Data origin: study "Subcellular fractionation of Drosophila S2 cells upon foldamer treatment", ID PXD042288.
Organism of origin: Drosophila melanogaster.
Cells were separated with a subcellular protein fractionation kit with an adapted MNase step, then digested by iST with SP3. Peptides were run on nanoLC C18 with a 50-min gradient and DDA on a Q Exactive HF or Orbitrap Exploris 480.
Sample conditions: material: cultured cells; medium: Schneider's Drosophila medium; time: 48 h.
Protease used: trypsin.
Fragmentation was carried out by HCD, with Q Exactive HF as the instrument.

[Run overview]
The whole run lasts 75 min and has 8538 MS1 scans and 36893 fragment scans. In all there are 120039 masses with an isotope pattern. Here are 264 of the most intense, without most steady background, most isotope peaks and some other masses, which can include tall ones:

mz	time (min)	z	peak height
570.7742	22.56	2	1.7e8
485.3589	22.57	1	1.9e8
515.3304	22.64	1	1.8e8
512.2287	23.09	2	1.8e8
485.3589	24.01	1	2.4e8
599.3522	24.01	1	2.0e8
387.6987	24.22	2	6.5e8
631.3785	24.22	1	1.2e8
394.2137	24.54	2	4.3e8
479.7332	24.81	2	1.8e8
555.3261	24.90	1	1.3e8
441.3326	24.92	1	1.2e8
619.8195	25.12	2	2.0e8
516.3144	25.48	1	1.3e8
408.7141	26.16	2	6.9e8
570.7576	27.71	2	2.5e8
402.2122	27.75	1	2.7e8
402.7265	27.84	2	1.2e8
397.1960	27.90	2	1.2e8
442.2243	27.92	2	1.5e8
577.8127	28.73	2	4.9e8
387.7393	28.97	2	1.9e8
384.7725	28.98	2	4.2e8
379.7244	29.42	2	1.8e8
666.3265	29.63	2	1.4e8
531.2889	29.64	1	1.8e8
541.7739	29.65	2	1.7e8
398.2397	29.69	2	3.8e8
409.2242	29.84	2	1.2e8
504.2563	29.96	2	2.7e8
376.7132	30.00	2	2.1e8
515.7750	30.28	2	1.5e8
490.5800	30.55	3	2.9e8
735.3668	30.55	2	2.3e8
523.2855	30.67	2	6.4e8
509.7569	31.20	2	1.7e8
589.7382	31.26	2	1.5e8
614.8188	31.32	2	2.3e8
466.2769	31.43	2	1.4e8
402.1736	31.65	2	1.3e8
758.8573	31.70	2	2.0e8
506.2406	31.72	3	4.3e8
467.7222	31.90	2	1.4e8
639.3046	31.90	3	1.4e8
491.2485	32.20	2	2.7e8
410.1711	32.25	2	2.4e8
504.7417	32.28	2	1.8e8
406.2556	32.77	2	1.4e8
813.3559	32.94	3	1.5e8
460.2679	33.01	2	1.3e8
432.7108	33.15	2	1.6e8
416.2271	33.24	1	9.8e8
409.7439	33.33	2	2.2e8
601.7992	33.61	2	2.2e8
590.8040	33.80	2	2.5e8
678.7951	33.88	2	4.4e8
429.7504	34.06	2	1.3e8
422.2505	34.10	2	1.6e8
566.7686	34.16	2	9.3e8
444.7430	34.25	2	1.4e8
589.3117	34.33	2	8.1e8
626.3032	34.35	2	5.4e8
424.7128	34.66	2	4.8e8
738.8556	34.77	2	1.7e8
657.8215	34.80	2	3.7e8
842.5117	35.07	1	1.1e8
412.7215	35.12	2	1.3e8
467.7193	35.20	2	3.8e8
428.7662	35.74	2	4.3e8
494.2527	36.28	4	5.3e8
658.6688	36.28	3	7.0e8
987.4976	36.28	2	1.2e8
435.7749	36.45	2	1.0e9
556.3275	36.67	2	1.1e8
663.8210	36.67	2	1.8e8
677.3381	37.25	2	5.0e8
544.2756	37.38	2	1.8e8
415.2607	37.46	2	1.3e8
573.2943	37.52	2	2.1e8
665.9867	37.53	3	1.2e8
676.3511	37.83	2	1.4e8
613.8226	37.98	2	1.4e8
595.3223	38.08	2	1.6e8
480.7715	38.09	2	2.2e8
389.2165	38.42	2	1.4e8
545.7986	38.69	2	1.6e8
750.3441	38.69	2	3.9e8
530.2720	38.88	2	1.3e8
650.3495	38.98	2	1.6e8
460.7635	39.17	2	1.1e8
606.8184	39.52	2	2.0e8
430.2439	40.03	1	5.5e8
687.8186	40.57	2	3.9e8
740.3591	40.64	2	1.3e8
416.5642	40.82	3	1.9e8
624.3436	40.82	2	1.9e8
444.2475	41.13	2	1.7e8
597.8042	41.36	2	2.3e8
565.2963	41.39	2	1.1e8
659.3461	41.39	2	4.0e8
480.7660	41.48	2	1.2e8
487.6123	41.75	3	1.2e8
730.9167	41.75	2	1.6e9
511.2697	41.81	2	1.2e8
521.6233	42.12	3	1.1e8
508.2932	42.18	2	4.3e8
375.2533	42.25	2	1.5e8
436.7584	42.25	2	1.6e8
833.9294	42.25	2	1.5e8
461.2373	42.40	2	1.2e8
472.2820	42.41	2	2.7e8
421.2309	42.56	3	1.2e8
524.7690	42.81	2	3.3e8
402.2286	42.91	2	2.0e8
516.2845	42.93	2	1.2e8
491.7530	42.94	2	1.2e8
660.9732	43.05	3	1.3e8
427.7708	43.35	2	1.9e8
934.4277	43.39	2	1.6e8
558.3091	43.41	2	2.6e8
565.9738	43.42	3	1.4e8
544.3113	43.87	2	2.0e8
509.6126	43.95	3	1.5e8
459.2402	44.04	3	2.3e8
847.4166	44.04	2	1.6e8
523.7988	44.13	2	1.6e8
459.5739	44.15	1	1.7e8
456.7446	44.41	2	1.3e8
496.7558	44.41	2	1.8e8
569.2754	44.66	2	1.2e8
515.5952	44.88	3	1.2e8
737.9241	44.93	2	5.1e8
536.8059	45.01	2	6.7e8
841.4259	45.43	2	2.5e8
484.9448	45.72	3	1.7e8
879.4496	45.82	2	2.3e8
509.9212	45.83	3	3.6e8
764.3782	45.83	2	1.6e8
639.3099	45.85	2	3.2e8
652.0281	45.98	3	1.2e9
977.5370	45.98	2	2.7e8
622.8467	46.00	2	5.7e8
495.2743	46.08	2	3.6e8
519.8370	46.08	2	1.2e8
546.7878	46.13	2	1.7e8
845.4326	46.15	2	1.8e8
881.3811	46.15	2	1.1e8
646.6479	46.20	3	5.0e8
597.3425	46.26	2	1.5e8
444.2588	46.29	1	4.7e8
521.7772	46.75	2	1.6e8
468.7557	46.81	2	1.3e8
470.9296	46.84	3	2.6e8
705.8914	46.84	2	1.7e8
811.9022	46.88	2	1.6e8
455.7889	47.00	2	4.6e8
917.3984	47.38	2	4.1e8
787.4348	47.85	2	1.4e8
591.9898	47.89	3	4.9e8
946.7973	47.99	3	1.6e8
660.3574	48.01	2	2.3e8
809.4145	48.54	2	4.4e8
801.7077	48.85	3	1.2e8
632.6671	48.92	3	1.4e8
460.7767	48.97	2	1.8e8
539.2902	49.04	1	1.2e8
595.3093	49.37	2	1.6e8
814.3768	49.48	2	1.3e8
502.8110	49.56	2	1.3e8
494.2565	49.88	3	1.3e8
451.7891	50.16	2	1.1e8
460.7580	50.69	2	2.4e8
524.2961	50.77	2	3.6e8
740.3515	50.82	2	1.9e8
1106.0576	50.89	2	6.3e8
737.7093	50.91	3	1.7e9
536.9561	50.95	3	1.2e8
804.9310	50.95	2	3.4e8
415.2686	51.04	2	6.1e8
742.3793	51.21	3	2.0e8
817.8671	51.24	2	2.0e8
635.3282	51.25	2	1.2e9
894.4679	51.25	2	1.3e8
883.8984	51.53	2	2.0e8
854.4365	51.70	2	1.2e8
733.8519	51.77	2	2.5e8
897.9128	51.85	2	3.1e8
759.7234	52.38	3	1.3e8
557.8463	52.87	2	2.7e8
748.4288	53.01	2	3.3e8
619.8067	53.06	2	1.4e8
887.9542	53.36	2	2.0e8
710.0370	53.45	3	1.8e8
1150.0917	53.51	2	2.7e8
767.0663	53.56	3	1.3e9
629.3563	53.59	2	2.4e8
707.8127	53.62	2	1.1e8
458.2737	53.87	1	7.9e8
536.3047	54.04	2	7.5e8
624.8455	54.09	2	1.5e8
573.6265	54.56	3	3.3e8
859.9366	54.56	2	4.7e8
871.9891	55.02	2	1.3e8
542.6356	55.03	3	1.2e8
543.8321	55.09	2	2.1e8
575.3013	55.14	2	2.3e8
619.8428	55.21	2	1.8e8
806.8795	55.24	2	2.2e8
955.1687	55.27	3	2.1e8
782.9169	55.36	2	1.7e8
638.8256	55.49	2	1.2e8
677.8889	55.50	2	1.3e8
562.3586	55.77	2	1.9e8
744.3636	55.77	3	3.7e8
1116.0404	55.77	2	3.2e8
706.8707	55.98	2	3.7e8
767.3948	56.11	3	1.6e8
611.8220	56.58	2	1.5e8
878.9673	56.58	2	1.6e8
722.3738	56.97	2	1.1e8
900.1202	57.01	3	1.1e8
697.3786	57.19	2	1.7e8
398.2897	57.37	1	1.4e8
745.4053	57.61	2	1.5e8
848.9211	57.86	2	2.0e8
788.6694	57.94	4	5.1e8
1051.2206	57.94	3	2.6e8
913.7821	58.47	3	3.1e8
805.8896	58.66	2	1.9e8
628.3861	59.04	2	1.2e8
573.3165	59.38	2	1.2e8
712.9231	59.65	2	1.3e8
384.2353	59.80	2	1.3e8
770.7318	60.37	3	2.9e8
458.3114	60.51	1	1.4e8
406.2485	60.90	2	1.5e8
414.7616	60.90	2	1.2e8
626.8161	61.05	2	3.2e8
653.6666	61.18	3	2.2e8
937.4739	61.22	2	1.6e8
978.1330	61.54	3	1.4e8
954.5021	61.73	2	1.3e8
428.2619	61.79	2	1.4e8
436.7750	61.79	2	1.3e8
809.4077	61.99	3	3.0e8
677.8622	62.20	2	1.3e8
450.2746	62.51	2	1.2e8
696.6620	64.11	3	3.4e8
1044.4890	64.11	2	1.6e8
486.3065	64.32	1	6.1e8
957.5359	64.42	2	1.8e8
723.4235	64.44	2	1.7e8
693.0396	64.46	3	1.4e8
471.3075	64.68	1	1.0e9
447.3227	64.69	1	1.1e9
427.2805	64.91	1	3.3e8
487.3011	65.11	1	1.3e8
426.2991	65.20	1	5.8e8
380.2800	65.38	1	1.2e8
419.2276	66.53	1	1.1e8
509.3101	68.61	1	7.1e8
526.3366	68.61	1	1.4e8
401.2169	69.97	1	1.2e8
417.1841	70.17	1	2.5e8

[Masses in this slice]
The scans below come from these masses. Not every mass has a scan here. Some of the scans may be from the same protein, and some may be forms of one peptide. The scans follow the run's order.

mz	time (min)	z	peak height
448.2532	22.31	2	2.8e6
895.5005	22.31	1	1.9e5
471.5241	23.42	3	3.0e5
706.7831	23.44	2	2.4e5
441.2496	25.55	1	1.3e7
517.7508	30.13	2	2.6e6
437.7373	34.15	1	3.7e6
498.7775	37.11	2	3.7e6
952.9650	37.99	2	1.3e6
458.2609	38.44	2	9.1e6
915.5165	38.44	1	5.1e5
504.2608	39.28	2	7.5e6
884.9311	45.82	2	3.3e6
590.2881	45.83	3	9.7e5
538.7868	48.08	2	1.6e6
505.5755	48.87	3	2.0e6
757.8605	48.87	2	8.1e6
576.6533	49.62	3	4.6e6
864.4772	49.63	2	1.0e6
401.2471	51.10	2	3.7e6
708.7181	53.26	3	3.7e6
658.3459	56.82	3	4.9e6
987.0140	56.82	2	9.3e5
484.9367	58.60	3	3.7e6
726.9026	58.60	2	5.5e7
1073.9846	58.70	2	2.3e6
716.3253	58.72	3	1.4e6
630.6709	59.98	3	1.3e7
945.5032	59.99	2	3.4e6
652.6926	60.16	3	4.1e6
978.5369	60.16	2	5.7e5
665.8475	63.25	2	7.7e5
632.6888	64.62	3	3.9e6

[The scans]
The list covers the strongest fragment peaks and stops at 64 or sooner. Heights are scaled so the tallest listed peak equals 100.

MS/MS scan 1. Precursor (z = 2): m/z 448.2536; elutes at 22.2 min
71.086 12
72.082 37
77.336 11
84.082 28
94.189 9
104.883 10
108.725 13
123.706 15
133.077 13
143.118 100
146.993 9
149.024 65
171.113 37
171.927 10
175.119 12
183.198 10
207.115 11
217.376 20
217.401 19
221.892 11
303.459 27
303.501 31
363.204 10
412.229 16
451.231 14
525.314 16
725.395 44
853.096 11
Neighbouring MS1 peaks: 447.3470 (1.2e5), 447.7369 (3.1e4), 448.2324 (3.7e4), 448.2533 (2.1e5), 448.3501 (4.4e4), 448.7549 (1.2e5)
Labelled peaks:
immonium V	72.082
immonium K-NH3	84.082
a2	143.118
b2	171.113
y6++	363.204
y3	412.229
int(AELH)	451.231
y4	525.314
y6	725.395
Peptide candidates:
1. AVAELHQK	probable
Protein: tRNA (cytosine(34)-C(5))-methyltransferase (Nsun2, Q9W4M9)

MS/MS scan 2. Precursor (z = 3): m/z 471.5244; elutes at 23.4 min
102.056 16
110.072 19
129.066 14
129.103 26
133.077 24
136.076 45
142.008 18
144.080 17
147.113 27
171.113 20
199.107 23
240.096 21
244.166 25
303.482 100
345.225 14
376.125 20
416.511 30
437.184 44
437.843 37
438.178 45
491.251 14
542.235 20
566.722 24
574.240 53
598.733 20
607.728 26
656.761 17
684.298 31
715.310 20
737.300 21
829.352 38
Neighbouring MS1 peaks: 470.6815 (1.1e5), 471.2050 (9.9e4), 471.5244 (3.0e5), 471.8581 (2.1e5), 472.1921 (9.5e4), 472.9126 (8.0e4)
Labelled peaks:
immonium E	102.056
immonium H	110.072
immonium Y	136.076
a2	171.113
b2	199.107
y3	437.184
y10+++	437.843
y10+++ isotope	438.178
y4	574.240
y9-H2O++	598.733
y9++	607.728
y5	737.300
Peptide candidates:
1. TPENM[+15.9949]SYHC[+58.0055]TR	probable
Protein: Lysosome-associated membrane glycoprotein 5 (Lamp1, Q8SZP0)

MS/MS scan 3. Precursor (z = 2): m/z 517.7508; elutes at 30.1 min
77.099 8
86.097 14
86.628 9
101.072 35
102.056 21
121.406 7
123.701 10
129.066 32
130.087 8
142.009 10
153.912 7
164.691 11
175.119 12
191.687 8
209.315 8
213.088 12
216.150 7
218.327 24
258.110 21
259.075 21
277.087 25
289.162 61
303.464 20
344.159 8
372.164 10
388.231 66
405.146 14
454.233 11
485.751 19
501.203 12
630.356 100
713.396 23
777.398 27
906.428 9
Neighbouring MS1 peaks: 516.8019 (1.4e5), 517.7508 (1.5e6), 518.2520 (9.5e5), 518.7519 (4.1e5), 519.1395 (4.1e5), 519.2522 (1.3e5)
Labelled peaks:
immonium L/I	86.097
a2	101.072
immonium E	102.056
b2	129.066
y1	175.119
b3	258.110
int(EM[+15.9949]-H2O)	259.075
int(EM[+15.9949])	277.087
y3	289.162
y4	388.231
b4	405.146
b5-CH4SO	454.233
p-CH4SO++	485.751
y6	630.356
y7-CH4SO	713.396
y7	777.398
y8	906.428
Peptide candidates:
1. GAEM[+15.9949]LEVGGR	confident
Protein: tRNA (cytosine(34)-C(5))-methyltransferase (Nsun2, Q9W4M9)

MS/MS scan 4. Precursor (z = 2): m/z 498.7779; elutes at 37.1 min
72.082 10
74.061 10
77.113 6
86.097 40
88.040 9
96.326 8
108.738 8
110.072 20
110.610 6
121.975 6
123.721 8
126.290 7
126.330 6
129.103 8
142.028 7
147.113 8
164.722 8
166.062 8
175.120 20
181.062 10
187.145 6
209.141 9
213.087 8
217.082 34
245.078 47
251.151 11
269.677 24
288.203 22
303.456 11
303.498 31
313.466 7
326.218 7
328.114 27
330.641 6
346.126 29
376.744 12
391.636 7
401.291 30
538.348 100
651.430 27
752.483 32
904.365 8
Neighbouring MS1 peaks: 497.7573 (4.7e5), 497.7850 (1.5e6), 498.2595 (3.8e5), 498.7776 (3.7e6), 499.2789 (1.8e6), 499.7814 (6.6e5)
Labelled peaks:
immonium T	74.061
immonium L/I	86.097
a1	88.040
immonium H	110.072
y1	175.120
a2	217.082
b2	245.078
int(IH)	251.151
y4++	269.677
y2	288.203
y5++	326.218
b3-H2O	328.114
b3	346.126
y6++	376.744
y3	401.291
y4	538.348
y5	651.430
y6	752.483
Peptide candidates:
1. DETIHILR	confident
Protein: tRNA (cytosine(34)-C(5))-methyltransferase (Nsun2, Q9W4M9)

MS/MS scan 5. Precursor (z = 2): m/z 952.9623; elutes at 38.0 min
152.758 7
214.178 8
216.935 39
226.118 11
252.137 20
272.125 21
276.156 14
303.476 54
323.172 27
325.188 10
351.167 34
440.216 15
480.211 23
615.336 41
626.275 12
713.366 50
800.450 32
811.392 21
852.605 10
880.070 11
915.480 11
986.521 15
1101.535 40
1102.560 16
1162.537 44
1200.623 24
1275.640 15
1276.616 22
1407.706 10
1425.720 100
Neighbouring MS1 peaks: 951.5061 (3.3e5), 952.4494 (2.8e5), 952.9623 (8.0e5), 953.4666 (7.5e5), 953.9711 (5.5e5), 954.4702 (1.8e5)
Labelled peaks:
int(PQ)	226.118
a3	252.137
int(AAE)	272.125
y2	276.156
a4	323.172
int(PQV)	325.188
b4	351.167
int(PQVD)	440.216
b5	480.211
y5	615.336
int(PQVDAD)	626.275
y13++	713.366
y7	800.450
y8	915.480
y9	986.521
y10	1101.535
y11	1200.623
y13-H2O	1407.706
y13	1425.720
Peptide candidates:
1. [-17.0265]-QPAAEPQVDADGKPIEEK	confident
Protein: tRNA (cytosine(34)-C(5))-methyltransferase (Nsun2, Q9W4M9)

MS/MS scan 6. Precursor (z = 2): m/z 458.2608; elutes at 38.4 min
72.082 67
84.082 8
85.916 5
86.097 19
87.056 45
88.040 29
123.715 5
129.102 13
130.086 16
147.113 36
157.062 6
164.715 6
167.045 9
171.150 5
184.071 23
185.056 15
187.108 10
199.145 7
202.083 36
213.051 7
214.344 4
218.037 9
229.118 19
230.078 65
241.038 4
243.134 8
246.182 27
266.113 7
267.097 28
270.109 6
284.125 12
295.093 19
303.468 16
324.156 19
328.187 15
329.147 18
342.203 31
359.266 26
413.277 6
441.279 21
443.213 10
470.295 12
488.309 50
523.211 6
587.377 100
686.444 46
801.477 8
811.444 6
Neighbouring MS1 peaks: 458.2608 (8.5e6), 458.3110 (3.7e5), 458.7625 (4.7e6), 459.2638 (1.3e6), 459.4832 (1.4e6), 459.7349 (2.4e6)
Labelled peaks:
immonium V	72.082
immonium K-NH3	84.082
immonium L/I	86.097
a1	87.056
immonium D	88.040
y1-H2O	129.102
y1-NH3	130.086
y1	147.113
int(VV-CO)	171.150
int(VV)	199.145
a2	202.083
b2-NH3	213.051
int(VE)	229.118
b2	230.078
int(EL)	243.134
y2	246.182
int(VVE)	328.187
b3	329.147
int(VEL)	342.203
y3	359.266
int(DVVE)	443.213
y4-H2O	470.295
y4	488.309
y5	587.377
y6	686.444
y7	801.477
Peptide candidates:
1. NDVVELVK	confident
Protein: tRNA (cytosine(34)-C(5))-methyltransferase (Nsun2, Q9W4M9)

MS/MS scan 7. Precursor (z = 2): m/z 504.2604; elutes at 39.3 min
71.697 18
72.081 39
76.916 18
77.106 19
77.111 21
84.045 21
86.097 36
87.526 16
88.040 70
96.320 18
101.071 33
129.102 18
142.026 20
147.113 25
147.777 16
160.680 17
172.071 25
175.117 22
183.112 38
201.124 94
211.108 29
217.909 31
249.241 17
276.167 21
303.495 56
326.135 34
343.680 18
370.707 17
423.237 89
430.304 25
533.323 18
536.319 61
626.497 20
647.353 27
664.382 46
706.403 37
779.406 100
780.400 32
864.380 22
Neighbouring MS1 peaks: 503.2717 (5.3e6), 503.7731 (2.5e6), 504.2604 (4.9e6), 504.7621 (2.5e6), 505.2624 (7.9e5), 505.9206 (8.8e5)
Labelled peaks:
immonium V	72.081
immonium E-H2O	84.045
immonium L/I	86.097
immonium D	88.040
immonium Q	101.071
y1	175.117
a2	201.124
b2-H2O	211.108
y2	276.167
b3-H2O	326.135
y3	423.237
y4	536.319
y5-NH3	647.353
y5	664.382
y6	779.406
Peptide candidates:
1. EVDQIFTR	confident
Protein: tRNA (cytosine(34)-C(5))-methyltransferase (Nsun2, Q9W4M9)

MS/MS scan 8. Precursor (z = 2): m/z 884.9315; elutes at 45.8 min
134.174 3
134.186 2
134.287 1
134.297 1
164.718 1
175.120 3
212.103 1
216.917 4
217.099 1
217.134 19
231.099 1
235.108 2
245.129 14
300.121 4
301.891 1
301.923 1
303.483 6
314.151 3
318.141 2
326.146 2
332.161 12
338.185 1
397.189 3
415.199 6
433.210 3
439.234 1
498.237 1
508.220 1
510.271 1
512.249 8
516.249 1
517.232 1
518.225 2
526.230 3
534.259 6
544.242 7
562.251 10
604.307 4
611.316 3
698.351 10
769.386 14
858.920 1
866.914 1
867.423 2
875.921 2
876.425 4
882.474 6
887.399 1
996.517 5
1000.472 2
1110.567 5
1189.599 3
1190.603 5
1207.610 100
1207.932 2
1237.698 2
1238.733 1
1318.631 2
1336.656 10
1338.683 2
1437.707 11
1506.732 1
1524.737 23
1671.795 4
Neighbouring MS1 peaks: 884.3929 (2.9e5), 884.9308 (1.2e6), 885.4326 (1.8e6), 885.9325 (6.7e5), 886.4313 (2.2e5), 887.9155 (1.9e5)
Labelled peaks:
y1	175.120
int(PN)	212.103
int(FS-H2O)	217.099
a2	217.134
int(TE)	231.099
int(FS)	235.108
b2	245.129
b3-H2O	314.151
int(PNN)	326.146
b3	332.161
y2	338.185
b4-H2O	415.199
b4	433.210
int(PNNL)	439.234
int(PNNLA)	510.271
y4	512.249
a5	534.259
b5-H2O	544.242
b5	562.251
y11++	604.307
y5	611.316
y6	698.351
y7	769.386
p-H2O++	875.921
p-NH3++	876.425
y8	882.474
b8	887.399
y9	996.517
b9	1000.472
y10	1110.567
y11-H2O	1189.599
y11-NH3	1190.603
y11	1207.610
y12-H2O	1318.631
y12	1336.656
y13	1437.707
y14-H2O	1506.732
y14	1524.737
y15	1671.795
Peptide candidates:
1. PFSTEPNNLASVSSYR	confident
Protein: Large ribosomal subunit protein eL28 (RpL28, Q9VZS5)

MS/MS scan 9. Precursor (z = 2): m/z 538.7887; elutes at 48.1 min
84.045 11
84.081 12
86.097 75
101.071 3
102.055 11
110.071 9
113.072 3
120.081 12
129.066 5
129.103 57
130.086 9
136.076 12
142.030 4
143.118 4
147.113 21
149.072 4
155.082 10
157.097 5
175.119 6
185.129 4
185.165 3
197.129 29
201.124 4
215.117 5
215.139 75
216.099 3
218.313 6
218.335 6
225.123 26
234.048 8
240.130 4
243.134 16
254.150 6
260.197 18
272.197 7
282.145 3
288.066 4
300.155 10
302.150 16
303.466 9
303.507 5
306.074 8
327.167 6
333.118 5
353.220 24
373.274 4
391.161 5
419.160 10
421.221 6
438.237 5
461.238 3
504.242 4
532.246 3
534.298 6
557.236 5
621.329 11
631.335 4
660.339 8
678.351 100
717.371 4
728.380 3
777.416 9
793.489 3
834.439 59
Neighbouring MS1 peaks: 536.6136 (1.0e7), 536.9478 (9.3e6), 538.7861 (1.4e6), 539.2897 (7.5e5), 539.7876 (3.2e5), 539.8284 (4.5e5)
Labelled peaks:
immonium E-H2O	84.045
immonium K-NH3	84.081
immonium L/I	86.097
a1	102.055
y1-H2O	129.103
y1-NH3	130.086
y1	147.113
int(GV)	157.097
a2	215.139
b2-H2O	225.123
b2	243.134
y2	260.197
b3-H2O	282.145
int(GSC[+58.0055]-H2O)	288.066
b3	300.155
int(GSC[+58.0055])	306.074
int(GSC[+58.0055]I)	419.160
b5-H2O	438.237
y4	534.298
y5	621.329
y6-H2O	660.339
y6	678.351
y7	777.416
y8	834.439
Peptide candidates:
1. ELGVGSC[+58.0055]ILK	probable
Protein: tRNA (cytosine(34)-C(5))-methyltransferase (Nsun2, Q9W4M9)

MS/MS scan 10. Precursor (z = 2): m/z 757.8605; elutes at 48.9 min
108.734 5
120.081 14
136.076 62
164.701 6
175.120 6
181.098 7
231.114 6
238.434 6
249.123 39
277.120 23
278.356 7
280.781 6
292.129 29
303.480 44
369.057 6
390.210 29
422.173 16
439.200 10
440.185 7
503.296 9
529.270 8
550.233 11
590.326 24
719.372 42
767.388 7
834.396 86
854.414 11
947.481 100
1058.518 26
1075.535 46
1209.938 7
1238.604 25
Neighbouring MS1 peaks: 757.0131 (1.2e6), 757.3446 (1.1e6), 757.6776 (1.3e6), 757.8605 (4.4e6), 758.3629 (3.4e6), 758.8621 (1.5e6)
Labelled peaks:
immonium F	120.081
immonium Y	136.076
y1	175.120
a2	249.123
b2	277.120
int(YQ)	292.129
y3	390.210
b3-H2O	422.173
int(FYQ)	439.200
b3	440.185
y4	503.296
y9-H2O++	529.270
b4-H2O	550.233
y5	590.326
y6	719.372
y7	834.396
y8	947.481
y9-NH3	1058.518
y9	1075.535
y10	1238.604
Peptide candidates:
1. EFYQLDESLSQR	confident
Protein: tRNA (cytosine(34)-C(5))-methyltransferase (Nsun2, Q9W4M9)

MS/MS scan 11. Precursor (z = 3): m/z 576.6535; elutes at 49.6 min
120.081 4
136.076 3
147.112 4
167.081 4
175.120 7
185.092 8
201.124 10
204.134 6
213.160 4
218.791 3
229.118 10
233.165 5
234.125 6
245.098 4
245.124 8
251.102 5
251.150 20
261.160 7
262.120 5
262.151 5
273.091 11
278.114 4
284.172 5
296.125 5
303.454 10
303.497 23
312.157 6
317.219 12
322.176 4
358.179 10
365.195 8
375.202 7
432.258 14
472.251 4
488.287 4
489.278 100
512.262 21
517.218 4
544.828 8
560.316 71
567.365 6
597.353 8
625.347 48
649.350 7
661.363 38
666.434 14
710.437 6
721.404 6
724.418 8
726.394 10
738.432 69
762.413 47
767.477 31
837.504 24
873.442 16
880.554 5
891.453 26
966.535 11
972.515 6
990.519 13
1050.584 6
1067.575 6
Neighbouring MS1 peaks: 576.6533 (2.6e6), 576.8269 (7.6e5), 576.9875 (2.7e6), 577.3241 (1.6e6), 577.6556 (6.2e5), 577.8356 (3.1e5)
Labelled peaks:
immonium F	120.081
y1	175.120
int(IS)	201.124
int(IV)	213.160
int(VE)	229.118
int(FL-CO)	233.165
int(NF-CO)	234.125
y2-NH3	245.124
b2	251.150
int(FL)	261.160
int(NF)	262.120
y2	262.151
y7-H2O++	322.176
b3	365.195
int(NFL)	375.202
y4	432.258
y5-NH3	472.251
int(NFLI)	488.287
y5	489.278
b4	512.262
y6	560.316
a5	597.353
b5	625.347
y7	661.363
a6	710.437
b6-NH3	721.404
b6	738.432
y8	762.413
b7	837.504
y9-H2O	873.442
y9	891.453
b8	966.535
y10-H2O	972.515
y10	990.519
b9	1067.575
Peptide candidates:
1. LHNFLIVETTAGGISR	confident
Protein: tRNA (cytosine(34)-C(5))-methyltransferase (Nsun2, Q9W4M9)

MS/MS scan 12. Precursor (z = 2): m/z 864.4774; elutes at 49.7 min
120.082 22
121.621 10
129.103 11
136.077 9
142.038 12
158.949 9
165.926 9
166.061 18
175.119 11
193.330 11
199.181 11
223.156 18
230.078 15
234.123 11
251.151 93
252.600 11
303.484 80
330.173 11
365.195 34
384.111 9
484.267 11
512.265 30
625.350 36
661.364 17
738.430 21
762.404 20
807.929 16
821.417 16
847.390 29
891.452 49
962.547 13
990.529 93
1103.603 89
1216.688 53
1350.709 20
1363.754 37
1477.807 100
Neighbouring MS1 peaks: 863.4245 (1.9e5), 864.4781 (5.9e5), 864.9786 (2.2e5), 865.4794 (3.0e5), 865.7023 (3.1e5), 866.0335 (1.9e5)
The same neutral mass as scan 11, in a different charge state and at about the same time. The peaks in common include that scan's b4, b5, b6, y1, y7, y8, y9 and y10.
Labelled peaks:
immonium F	120.082
y1	175.119
a2	223.156
b2	251.151
b3	365.195
a4	484.267
b4	512.265
b5	625.350
y7	661.364
b6	738.430
y8	762.404
y15++	807.929
y9	891.452
y10	990.529
y11	1103.603
y12	1216.688
y13	1363.754
y14	1477.807
Peptide candidates:
1. LHNFLIVETTAGGISR	confident
Protein: tRNA (cytosine(34)-C(5))-methyltransferase (Nsun2, Q9W4M9)

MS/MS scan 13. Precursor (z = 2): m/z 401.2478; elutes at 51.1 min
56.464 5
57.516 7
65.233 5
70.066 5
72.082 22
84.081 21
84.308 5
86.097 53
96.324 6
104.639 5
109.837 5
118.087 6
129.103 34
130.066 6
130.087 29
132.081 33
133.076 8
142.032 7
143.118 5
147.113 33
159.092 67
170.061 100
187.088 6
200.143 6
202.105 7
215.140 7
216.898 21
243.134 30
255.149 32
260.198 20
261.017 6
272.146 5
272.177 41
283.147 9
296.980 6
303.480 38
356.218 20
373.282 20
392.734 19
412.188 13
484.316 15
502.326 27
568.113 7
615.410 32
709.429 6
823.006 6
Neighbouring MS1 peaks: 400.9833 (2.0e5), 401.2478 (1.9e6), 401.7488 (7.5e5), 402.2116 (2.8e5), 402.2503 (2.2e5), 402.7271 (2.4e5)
Labelled peaks:
immonium K-NH3	84.081
immonium L/I	86.097
y1-H2O	129.103
y1-NH3	130.087
y1	147.113
y2	260.198
y3	373.282
p-NH3++	392.734
b4-NH3	412.188
y5	615.410
Peptide candidates:
1. EGKNLLK	possible

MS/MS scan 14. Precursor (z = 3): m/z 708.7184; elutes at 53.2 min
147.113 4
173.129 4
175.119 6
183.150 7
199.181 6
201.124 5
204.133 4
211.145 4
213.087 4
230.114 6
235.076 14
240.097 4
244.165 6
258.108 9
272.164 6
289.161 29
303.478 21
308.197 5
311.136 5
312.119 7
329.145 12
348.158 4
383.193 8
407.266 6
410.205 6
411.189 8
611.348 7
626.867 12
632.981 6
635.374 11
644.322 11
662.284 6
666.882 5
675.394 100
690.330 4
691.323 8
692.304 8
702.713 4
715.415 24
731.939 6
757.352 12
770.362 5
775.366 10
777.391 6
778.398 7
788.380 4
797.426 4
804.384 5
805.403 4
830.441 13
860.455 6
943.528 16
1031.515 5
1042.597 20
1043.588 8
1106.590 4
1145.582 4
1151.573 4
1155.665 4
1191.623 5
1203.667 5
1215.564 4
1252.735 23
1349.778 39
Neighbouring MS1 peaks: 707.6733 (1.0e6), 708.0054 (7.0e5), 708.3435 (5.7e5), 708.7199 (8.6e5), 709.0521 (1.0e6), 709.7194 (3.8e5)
Labelled peaks:
y1	147.113
int(IP-CO)	183.150
int(IP)	211.145
a2	230.114
int(SM[+15.9949])	235.076
b2-H2O	240.097
b2	258.108
int(IPP)	308.197
b3-H2O	311.136
b3-NH3	312.119
b3	329.145
int(SM[+15.9949]I)	348.158
int(PPIV)	407.266
b4-H2O	410.205
b4-NH3	411.189
y11++	626.867
int(PPIVLD)	635.374
b6	662.284
y12-NH3++	666.882
y12++	675.394
p-H2O+++	702.713
y6	715.415
y13++	731.939
b7-H2O	757.352
b7	775.366
y7	830.441
y8	943.528
y9	1042.597
y10	1155.665
y11	1252.735
y12	1349.778
Peptide candidates:
1. QEAVSM[+15.9949]IPPIVLDVRPTDK	confident
Protein: tRNA (cytosine(34)-C(5))-methyltransferase (Nsun2, Q9W4M9)

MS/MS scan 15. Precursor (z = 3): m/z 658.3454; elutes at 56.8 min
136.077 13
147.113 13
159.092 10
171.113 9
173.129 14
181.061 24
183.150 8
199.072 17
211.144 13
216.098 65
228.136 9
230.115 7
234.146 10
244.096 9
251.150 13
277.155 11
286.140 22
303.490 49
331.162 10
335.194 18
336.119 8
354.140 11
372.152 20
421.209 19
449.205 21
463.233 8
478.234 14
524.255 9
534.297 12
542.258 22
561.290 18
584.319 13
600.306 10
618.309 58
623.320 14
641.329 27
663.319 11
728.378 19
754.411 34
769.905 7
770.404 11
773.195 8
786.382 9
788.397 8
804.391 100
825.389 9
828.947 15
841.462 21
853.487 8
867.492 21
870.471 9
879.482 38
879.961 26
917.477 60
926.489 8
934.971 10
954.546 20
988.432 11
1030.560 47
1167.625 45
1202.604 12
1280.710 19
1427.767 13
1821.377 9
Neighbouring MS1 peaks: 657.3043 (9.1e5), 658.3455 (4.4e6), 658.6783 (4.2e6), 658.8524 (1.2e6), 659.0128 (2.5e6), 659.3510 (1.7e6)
Labelled peaks:
y1	147.113
y3-H2O++	159.092
b2-NH3	199.072
b2	216.098
int(QT)	230.115
y2	234.146
int(IH)	251.150
int(QTT)	331.162
y3	335.194
b8-H2O++	463.233
int(TTQF)	478.234
y5	561.290
y10++	584.319
y6-H2O	600.306
y6	618.309
y13-NH3++	769.905
y13-NH3++ isotope	770.404
y7-H2O	786.382
b7-H2O	788.397
y7	804.391
y14++	828.947
y15-H2O++	870.471
y15++	879.482
y8	917.477
y16-NH3++	934.971
y9	1030.560
y10	1167.625
y11	1280.710
y12	1427.767
Peptide candidates:
1. SQTTQFIHLIWGPETSK	confident
Protein: Lysosome-associated membrane glycoprotein 5 (Lamp1, Q8SZP0)

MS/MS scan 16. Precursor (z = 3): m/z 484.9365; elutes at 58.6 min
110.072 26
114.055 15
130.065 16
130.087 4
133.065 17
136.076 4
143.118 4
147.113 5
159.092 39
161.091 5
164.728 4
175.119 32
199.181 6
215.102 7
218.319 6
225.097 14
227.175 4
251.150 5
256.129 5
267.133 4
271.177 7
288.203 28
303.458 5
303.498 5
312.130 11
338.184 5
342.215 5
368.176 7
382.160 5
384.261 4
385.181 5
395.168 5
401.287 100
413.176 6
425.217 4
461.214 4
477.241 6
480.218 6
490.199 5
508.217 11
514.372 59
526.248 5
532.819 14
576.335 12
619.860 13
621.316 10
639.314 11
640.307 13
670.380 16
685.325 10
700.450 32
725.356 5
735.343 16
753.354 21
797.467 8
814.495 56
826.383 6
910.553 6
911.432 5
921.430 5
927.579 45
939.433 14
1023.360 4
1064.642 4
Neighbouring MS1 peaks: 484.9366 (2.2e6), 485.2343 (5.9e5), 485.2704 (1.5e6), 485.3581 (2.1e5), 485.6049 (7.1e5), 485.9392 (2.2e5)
Labelled peaks:
immonium H	110.072
b1	114.055
immonium W	159.092
y1	175.119
int(LI-CO)	199.181
b2	215.102
int(SH)	225.097
int(LI)	227.175
int(HL)	251.150
y2-NH3	271.177
y2	288.203
int(SSH)	312.130
int(SHL)	338.184
y5-NH3++	342.215
b7-H2O++	368.176
y3-NH3	384.261
y3	401.287
int(TSSH)	413.176
int(SSHL)	425.217
b8-H2O++	461.214
b5-H2O	508.217
y4	514.372
y8++	532.819
y9++	576.335
y10++	619.860
b6	639.314
y11++	670.380
y5	700.450
a7	725.356
b7-H2O	735.343
b7	753.354
y6-NH3	797.467
y6	814.495
y7-NH3	910.553
a8	911.432
b8-H2O	921.430
y7	927.579
b8	939.433
y8	1064.642
Peptide candidates:
1. [+42.0106]-ATSSHLNWLIIR	confident
Protein: Large ribosomal subunit protein eL28 (RpL28, Q9VZS5)

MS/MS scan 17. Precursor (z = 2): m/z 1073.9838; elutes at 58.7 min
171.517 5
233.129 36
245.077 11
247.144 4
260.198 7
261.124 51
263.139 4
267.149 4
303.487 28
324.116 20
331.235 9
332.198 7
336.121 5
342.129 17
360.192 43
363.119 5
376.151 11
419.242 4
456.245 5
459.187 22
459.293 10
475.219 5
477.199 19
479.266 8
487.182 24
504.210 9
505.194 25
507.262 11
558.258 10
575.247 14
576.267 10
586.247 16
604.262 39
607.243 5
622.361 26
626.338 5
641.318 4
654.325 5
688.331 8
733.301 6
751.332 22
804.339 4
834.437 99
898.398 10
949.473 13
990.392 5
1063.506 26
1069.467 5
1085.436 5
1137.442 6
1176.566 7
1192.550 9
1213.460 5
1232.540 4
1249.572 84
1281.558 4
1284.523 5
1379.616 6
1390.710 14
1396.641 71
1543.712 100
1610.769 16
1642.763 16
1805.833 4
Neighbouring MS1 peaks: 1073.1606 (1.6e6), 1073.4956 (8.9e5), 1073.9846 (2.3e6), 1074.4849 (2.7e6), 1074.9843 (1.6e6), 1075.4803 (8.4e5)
Labelled peaks:
int(PY-CO)	233.129
b2	245.077
int(VF)	247.144
y2	260.198
int(PY)	261.124
int(YV)	263.139
b3-H2O	324.116
y3	331.235
b3	342.129
int(PYV)	360.192
int(DPY)	376.151
y4	459.293
int(DPYV)	475.219
a4	477.199
b4-H2O	487.182
int(PDYQ)	504.210
b4	505.194
int(PYVF)	507.262
int(PDYQA)	575.247
a5	576.267
b5-H2O	586.247
b5	604.262
y5	622.361
int(PDYQAI)	688.331
b6	751.332
y7	834.437
b7	898.398
y8	949.473
y9	1063.506
y10	1192.550
y11-NH3	1232.540
y11	1249.572
y12-NH3	1379.616
y12	1396.641
y13	1543.712
y15	1805.833
Peptide candidates:
1. EDPYVFFGENDPDYQAIK	confident
Protein: tRNA (cytosine(34)-C(5))-methyltransferase (Nsun2, Q9W4M9)

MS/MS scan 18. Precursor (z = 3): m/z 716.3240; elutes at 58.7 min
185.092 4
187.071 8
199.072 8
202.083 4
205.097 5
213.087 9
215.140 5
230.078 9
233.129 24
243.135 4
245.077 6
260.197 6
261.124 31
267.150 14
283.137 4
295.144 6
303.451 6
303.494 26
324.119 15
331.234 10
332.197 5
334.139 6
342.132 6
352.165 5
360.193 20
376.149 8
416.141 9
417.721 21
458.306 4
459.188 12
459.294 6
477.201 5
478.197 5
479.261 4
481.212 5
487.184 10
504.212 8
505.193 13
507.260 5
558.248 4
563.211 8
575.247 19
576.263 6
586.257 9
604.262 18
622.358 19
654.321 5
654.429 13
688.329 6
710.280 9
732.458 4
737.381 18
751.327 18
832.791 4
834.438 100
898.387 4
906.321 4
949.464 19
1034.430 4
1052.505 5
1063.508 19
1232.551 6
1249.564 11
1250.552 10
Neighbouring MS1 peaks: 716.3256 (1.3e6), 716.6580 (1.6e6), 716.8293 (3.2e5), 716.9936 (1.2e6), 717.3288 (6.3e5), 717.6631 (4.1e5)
The same neutral mass as scan 17, in a different charge state and at about the same time. Shared peaks include scan 17's y2, y3, y4, y5, y7, y8, y9 and y11.
Labelled peaks:
int(DP-CO)	185.092
int(GE)	187.071
int(ND-CO)	202.083
int(FG)	205.097
int(DP)	213.087
int(ND)	230.078
int(PY-CO)	233.129
b2	245.077
y2	260.197
int(PY)	261.124
int(FF-CO)	267.150
int(FF)	295.144
b3-H2O	324.119
y3	331.234
int(FGE)	334.139
b3	342.132
int(FFG)	352.165
y6-H2O++	360.193
int(DPY)	376.149
int(GEND)	416.141
y7++	417.721
y4	459.294
a4	477.201
int(DYQA)	478.197
int(FFGE)	481.212
b4-H2O	487.184
int(PDYQ)	504.212
b4	505.193
int(PYVF)	507.260
int(PDYQA)	575.247
a5	576.263
b5-H2O	586.257
b5	604.262
y5	622.358
int(PDYQAI)	688.329
y6	737.381
b6	751.327
y7	834.438
b7	898.387
y8	949.464
y9	1063.508
y11-NH3	1232.551
y11	1249.564
Peptide candidates:
1. EDPYVFFGENDPDYQAIK	confident
Protein: tRNA (cytosine(34)-C(5))-methyltransferase (Nsun2, Q9W4M9)

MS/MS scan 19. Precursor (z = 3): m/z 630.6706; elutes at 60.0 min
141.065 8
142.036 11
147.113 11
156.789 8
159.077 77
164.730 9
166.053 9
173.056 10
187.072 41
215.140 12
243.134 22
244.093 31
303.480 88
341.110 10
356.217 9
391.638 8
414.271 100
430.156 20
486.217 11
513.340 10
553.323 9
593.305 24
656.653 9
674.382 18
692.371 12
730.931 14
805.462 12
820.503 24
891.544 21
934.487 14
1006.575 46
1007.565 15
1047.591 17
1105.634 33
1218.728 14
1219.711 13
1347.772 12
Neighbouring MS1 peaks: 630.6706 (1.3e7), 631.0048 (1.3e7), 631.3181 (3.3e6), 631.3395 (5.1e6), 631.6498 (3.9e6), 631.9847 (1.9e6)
Labelled peaks:
y1	147.113
a2	159.077
int(DG)	173.056
b2	187.072
int(LE-CO)	215.140
int(LE)	243.134
int(ADG)	244.093
b4-H2O	341.110
int(LEL)	356.217
y4	414.271
b5	430.156
y5	513.340
y11++	553.323
y13++	674.382
y14++	730.931
y8	820.503
y9	891.544
y10	1006.575
y11	1105.634
y12	1218.728
y13	1347.772
Peptide candidates:
1. DADGALELVDAGHLVPGLK	confident
Protein: tRNA (cytosine(34)-C(5))-methyltransferase (Nsun2, Q9W4M9)

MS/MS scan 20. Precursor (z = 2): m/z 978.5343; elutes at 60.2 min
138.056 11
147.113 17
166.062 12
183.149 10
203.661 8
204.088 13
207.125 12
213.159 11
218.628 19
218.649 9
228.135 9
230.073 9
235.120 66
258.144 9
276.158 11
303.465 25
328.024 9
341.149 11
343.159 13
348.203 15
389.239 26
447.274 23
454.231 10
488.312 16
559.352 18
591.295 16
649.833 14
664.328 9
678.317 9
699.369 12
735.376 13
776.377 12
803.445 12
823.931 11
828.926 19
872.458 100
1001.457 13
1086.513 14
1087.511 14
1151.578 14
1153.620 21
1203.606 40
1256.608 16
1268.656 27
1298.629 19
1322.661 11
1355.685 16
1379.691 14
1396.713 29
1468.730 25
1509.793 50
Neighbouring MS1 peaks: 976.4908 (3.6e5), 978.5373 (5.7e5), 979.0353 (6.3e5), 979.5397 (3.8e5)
Labelled peaks:
y1	147.113
int(PH-CO)	207.125
b2	213.159
int(PH)	235.120
y2-H2O	258.144
y2	276.158
int(LPH)	348.203
y3	389.239
b4	447.274
y4	488.312
y5	559.352
b12++	649.833
int(PHLQDS)	678.317
b13++	699.369
b7	803.445
y15++	823.931
y16++	872.458
b11	1151.578
y11	1153.620
y12	1268.656
b13-H2O	1379.691
y13	1396.713
y14	1509.793
Peptide candidates:
1. VLPHLQDSGGFFVAVLEK	confident
Protein: tRNA (cytosine(34)-C(5))-methyltransferase (Nsun2, Q9W4M9)

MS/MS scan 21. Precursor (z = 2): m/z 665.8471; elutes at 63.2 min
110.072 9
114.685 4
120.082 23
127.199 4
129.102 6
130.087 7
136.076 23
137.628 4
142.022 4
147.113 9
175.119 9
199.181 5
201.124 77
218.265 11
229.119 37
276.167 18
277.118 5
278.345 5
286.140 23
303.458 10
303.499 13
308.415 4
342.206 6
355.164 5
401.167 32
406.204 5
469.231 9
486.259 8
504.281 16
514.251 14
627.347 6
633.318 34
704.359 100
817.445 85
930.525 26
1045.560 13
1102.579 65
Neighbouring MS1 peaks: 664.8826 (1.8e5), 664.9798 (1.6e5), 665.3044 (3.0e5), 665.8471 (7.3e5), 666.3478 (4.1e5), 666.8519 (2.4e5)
Labelled peaks:
y1	175.119
a2	201.124
b2	229.119
y2	276.167
b3	286.140
int(DLL)	342.206
b4	401.167
a5	486.259
y4	504.281
b5	514.251
y5	633.318
y6	704.359
y7	817.445
y8	930.525
y9	1045.560
y10	1102.579
Peptide candidates:
1. DLGDLLAEVETR	confident
Protein: Ciz1 zinc finger protein, isoform A (Ciz1, Q9VT61)

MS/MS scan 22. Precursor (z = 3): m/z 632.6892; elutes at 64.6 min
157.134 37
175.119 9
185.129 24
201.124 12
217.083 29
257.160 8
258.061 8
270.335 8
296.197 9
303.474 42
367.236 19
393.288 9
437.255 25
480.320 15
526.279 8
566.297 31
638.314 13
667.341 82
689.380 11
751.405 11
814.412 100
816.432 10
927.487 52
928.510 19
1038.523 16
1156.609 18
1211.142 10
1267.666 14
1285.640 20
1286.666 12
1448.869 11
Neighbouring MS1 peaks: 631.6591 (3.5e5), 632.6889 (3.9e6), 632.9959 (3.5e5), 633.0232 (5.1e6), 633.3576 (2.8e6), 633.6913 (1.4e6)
Labelled peaks:
a2	157.134
y1	175.119
b2	185.129
int(LS)	201.124
y2-NH3	257.160
b4-H2O	367.236
y3	437.255
b5-H2O	480.320
y4	566.297
y5	667.341
y6	814.412
y7	927.487
y8-NH3	1038.523
y9	1156.609
y10	1285.640
Peptide candidates:
1. ALLSIIETQLFTEYVR	confident
Protein: tRNA (cytosine(34)-C(5))-methyltransferase (Nsun2, Q9W4M9)

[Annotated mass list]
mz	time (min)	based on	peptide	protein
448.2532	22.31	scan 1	AVAELHQK	Nsun2
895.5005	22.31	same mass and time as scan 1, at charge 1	AVAELHQK	Nsun2
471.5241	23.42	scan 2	TPENM[+15.9949]SYHC[+58.0055]TR	Lamp1
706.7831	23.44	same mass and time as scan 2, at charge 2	TPENM[+15.9949]SYHC[+58.0055]TR	Lamp1
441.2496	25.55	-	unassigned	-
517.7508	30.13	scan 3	GAEM[+15.9949]LEVGGR	Nsun2
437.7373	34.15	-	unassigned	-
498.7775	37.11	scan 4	DETIHILR	Nsun2
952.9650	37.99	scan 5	[-17.0265]-QPAAEPQVDADGKPIEEK	Nsun2
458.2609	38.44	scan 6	NDVVELVK	Nsun2
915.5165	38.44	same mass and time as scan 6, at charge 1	NDVVELVK	Nsun2
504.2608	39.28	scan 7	EVDQIFTR	Nsun2
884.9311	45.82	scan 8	PFSTEPNNLASVSSYR	RpL28
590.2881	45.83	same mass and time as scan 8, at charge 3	PFSTEPNNLASVSSYR	RpL28
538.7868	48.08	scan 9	ELGVGSC[+58.0055]ILK	Nsun2
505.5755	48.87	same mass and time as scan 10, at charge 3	EFYQLDESLSQR	Nsun2
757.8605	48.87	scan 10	EFYQLDESLSQR	Nsun2
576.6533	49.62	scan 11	LHNFLIVETTAGGISR	Nsun2
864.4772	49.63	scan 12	LHNFLIVETTAGGISR	Nsun2
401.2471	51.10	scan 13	EGKNLLK (uncertain)	-
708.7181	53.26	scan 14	QEAVSM[+15.9949]IPPIVLDVRPTDK	Nsun2
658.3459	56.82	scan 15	SQTTQFIHLIWGPETSK	Lamp1
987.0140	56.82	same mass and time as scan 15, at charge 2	SQTTQFIHLIWGPETSK	Lamp1
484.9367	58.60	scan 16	[+42.0106]-ATSSHLNWLIIR	RpL28
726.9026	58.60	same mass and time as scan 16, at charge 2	[+42.0106]-ATSSHLNWLIIR	RpL28
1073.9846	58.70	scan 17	EDPYVFFGENDPDYQAIK	Nsun2
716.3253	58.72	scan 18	EDPYVFFGENDPDYQAIK	Nsun2
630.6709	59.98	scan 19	DADGALELVDAGHLVPGLK	Nsun2
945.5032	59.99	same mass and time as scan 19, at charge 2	DADGALELVDAGHLVPGLK	Nsun2
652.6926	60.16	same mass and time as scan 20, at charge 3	VLPHLQDSGGFFVAVLEK	Nsun2
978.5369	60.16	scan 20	VLPHLQDSGGFFVAVLEK	Nsun2
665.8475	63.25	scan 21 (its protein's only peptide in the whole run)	DLGDLLAEVETR	Ciz1 (rests on one peptide)
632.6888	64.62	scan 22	ALLSIIETQLFTEYVR	Nsun2

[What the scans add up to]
- Scans 1, 3, 4, 5, 6, 7, 9, 10, 11, 12, 14, 17, 18, 19, 20 and 22: 14 peptides of tRNA (cytosine(34)-C(5))-methyltransferase (Nsun2, Q9W4M9). These scans cover residues 84-107, 145-179, 308-317, 340-358, 372-379, 414-431, 440-447, 454-471, 489-518, 627-636 and 662-669 of its 746 residues.
- Scans 2 and 15: 2 peptides of Lysosome-associated membrane glycoprotein 5 (Lamp1, Q8SZP0). These scans cover residues 155-171 and 222-232 of its 318 residues.
- Scans 8 and 16: 2 peptides of Large ribosomal subunit protein eL28 (RpL28, Q9VZS5). These scans cover residues 2-13 and 28-43 of its 144 residues.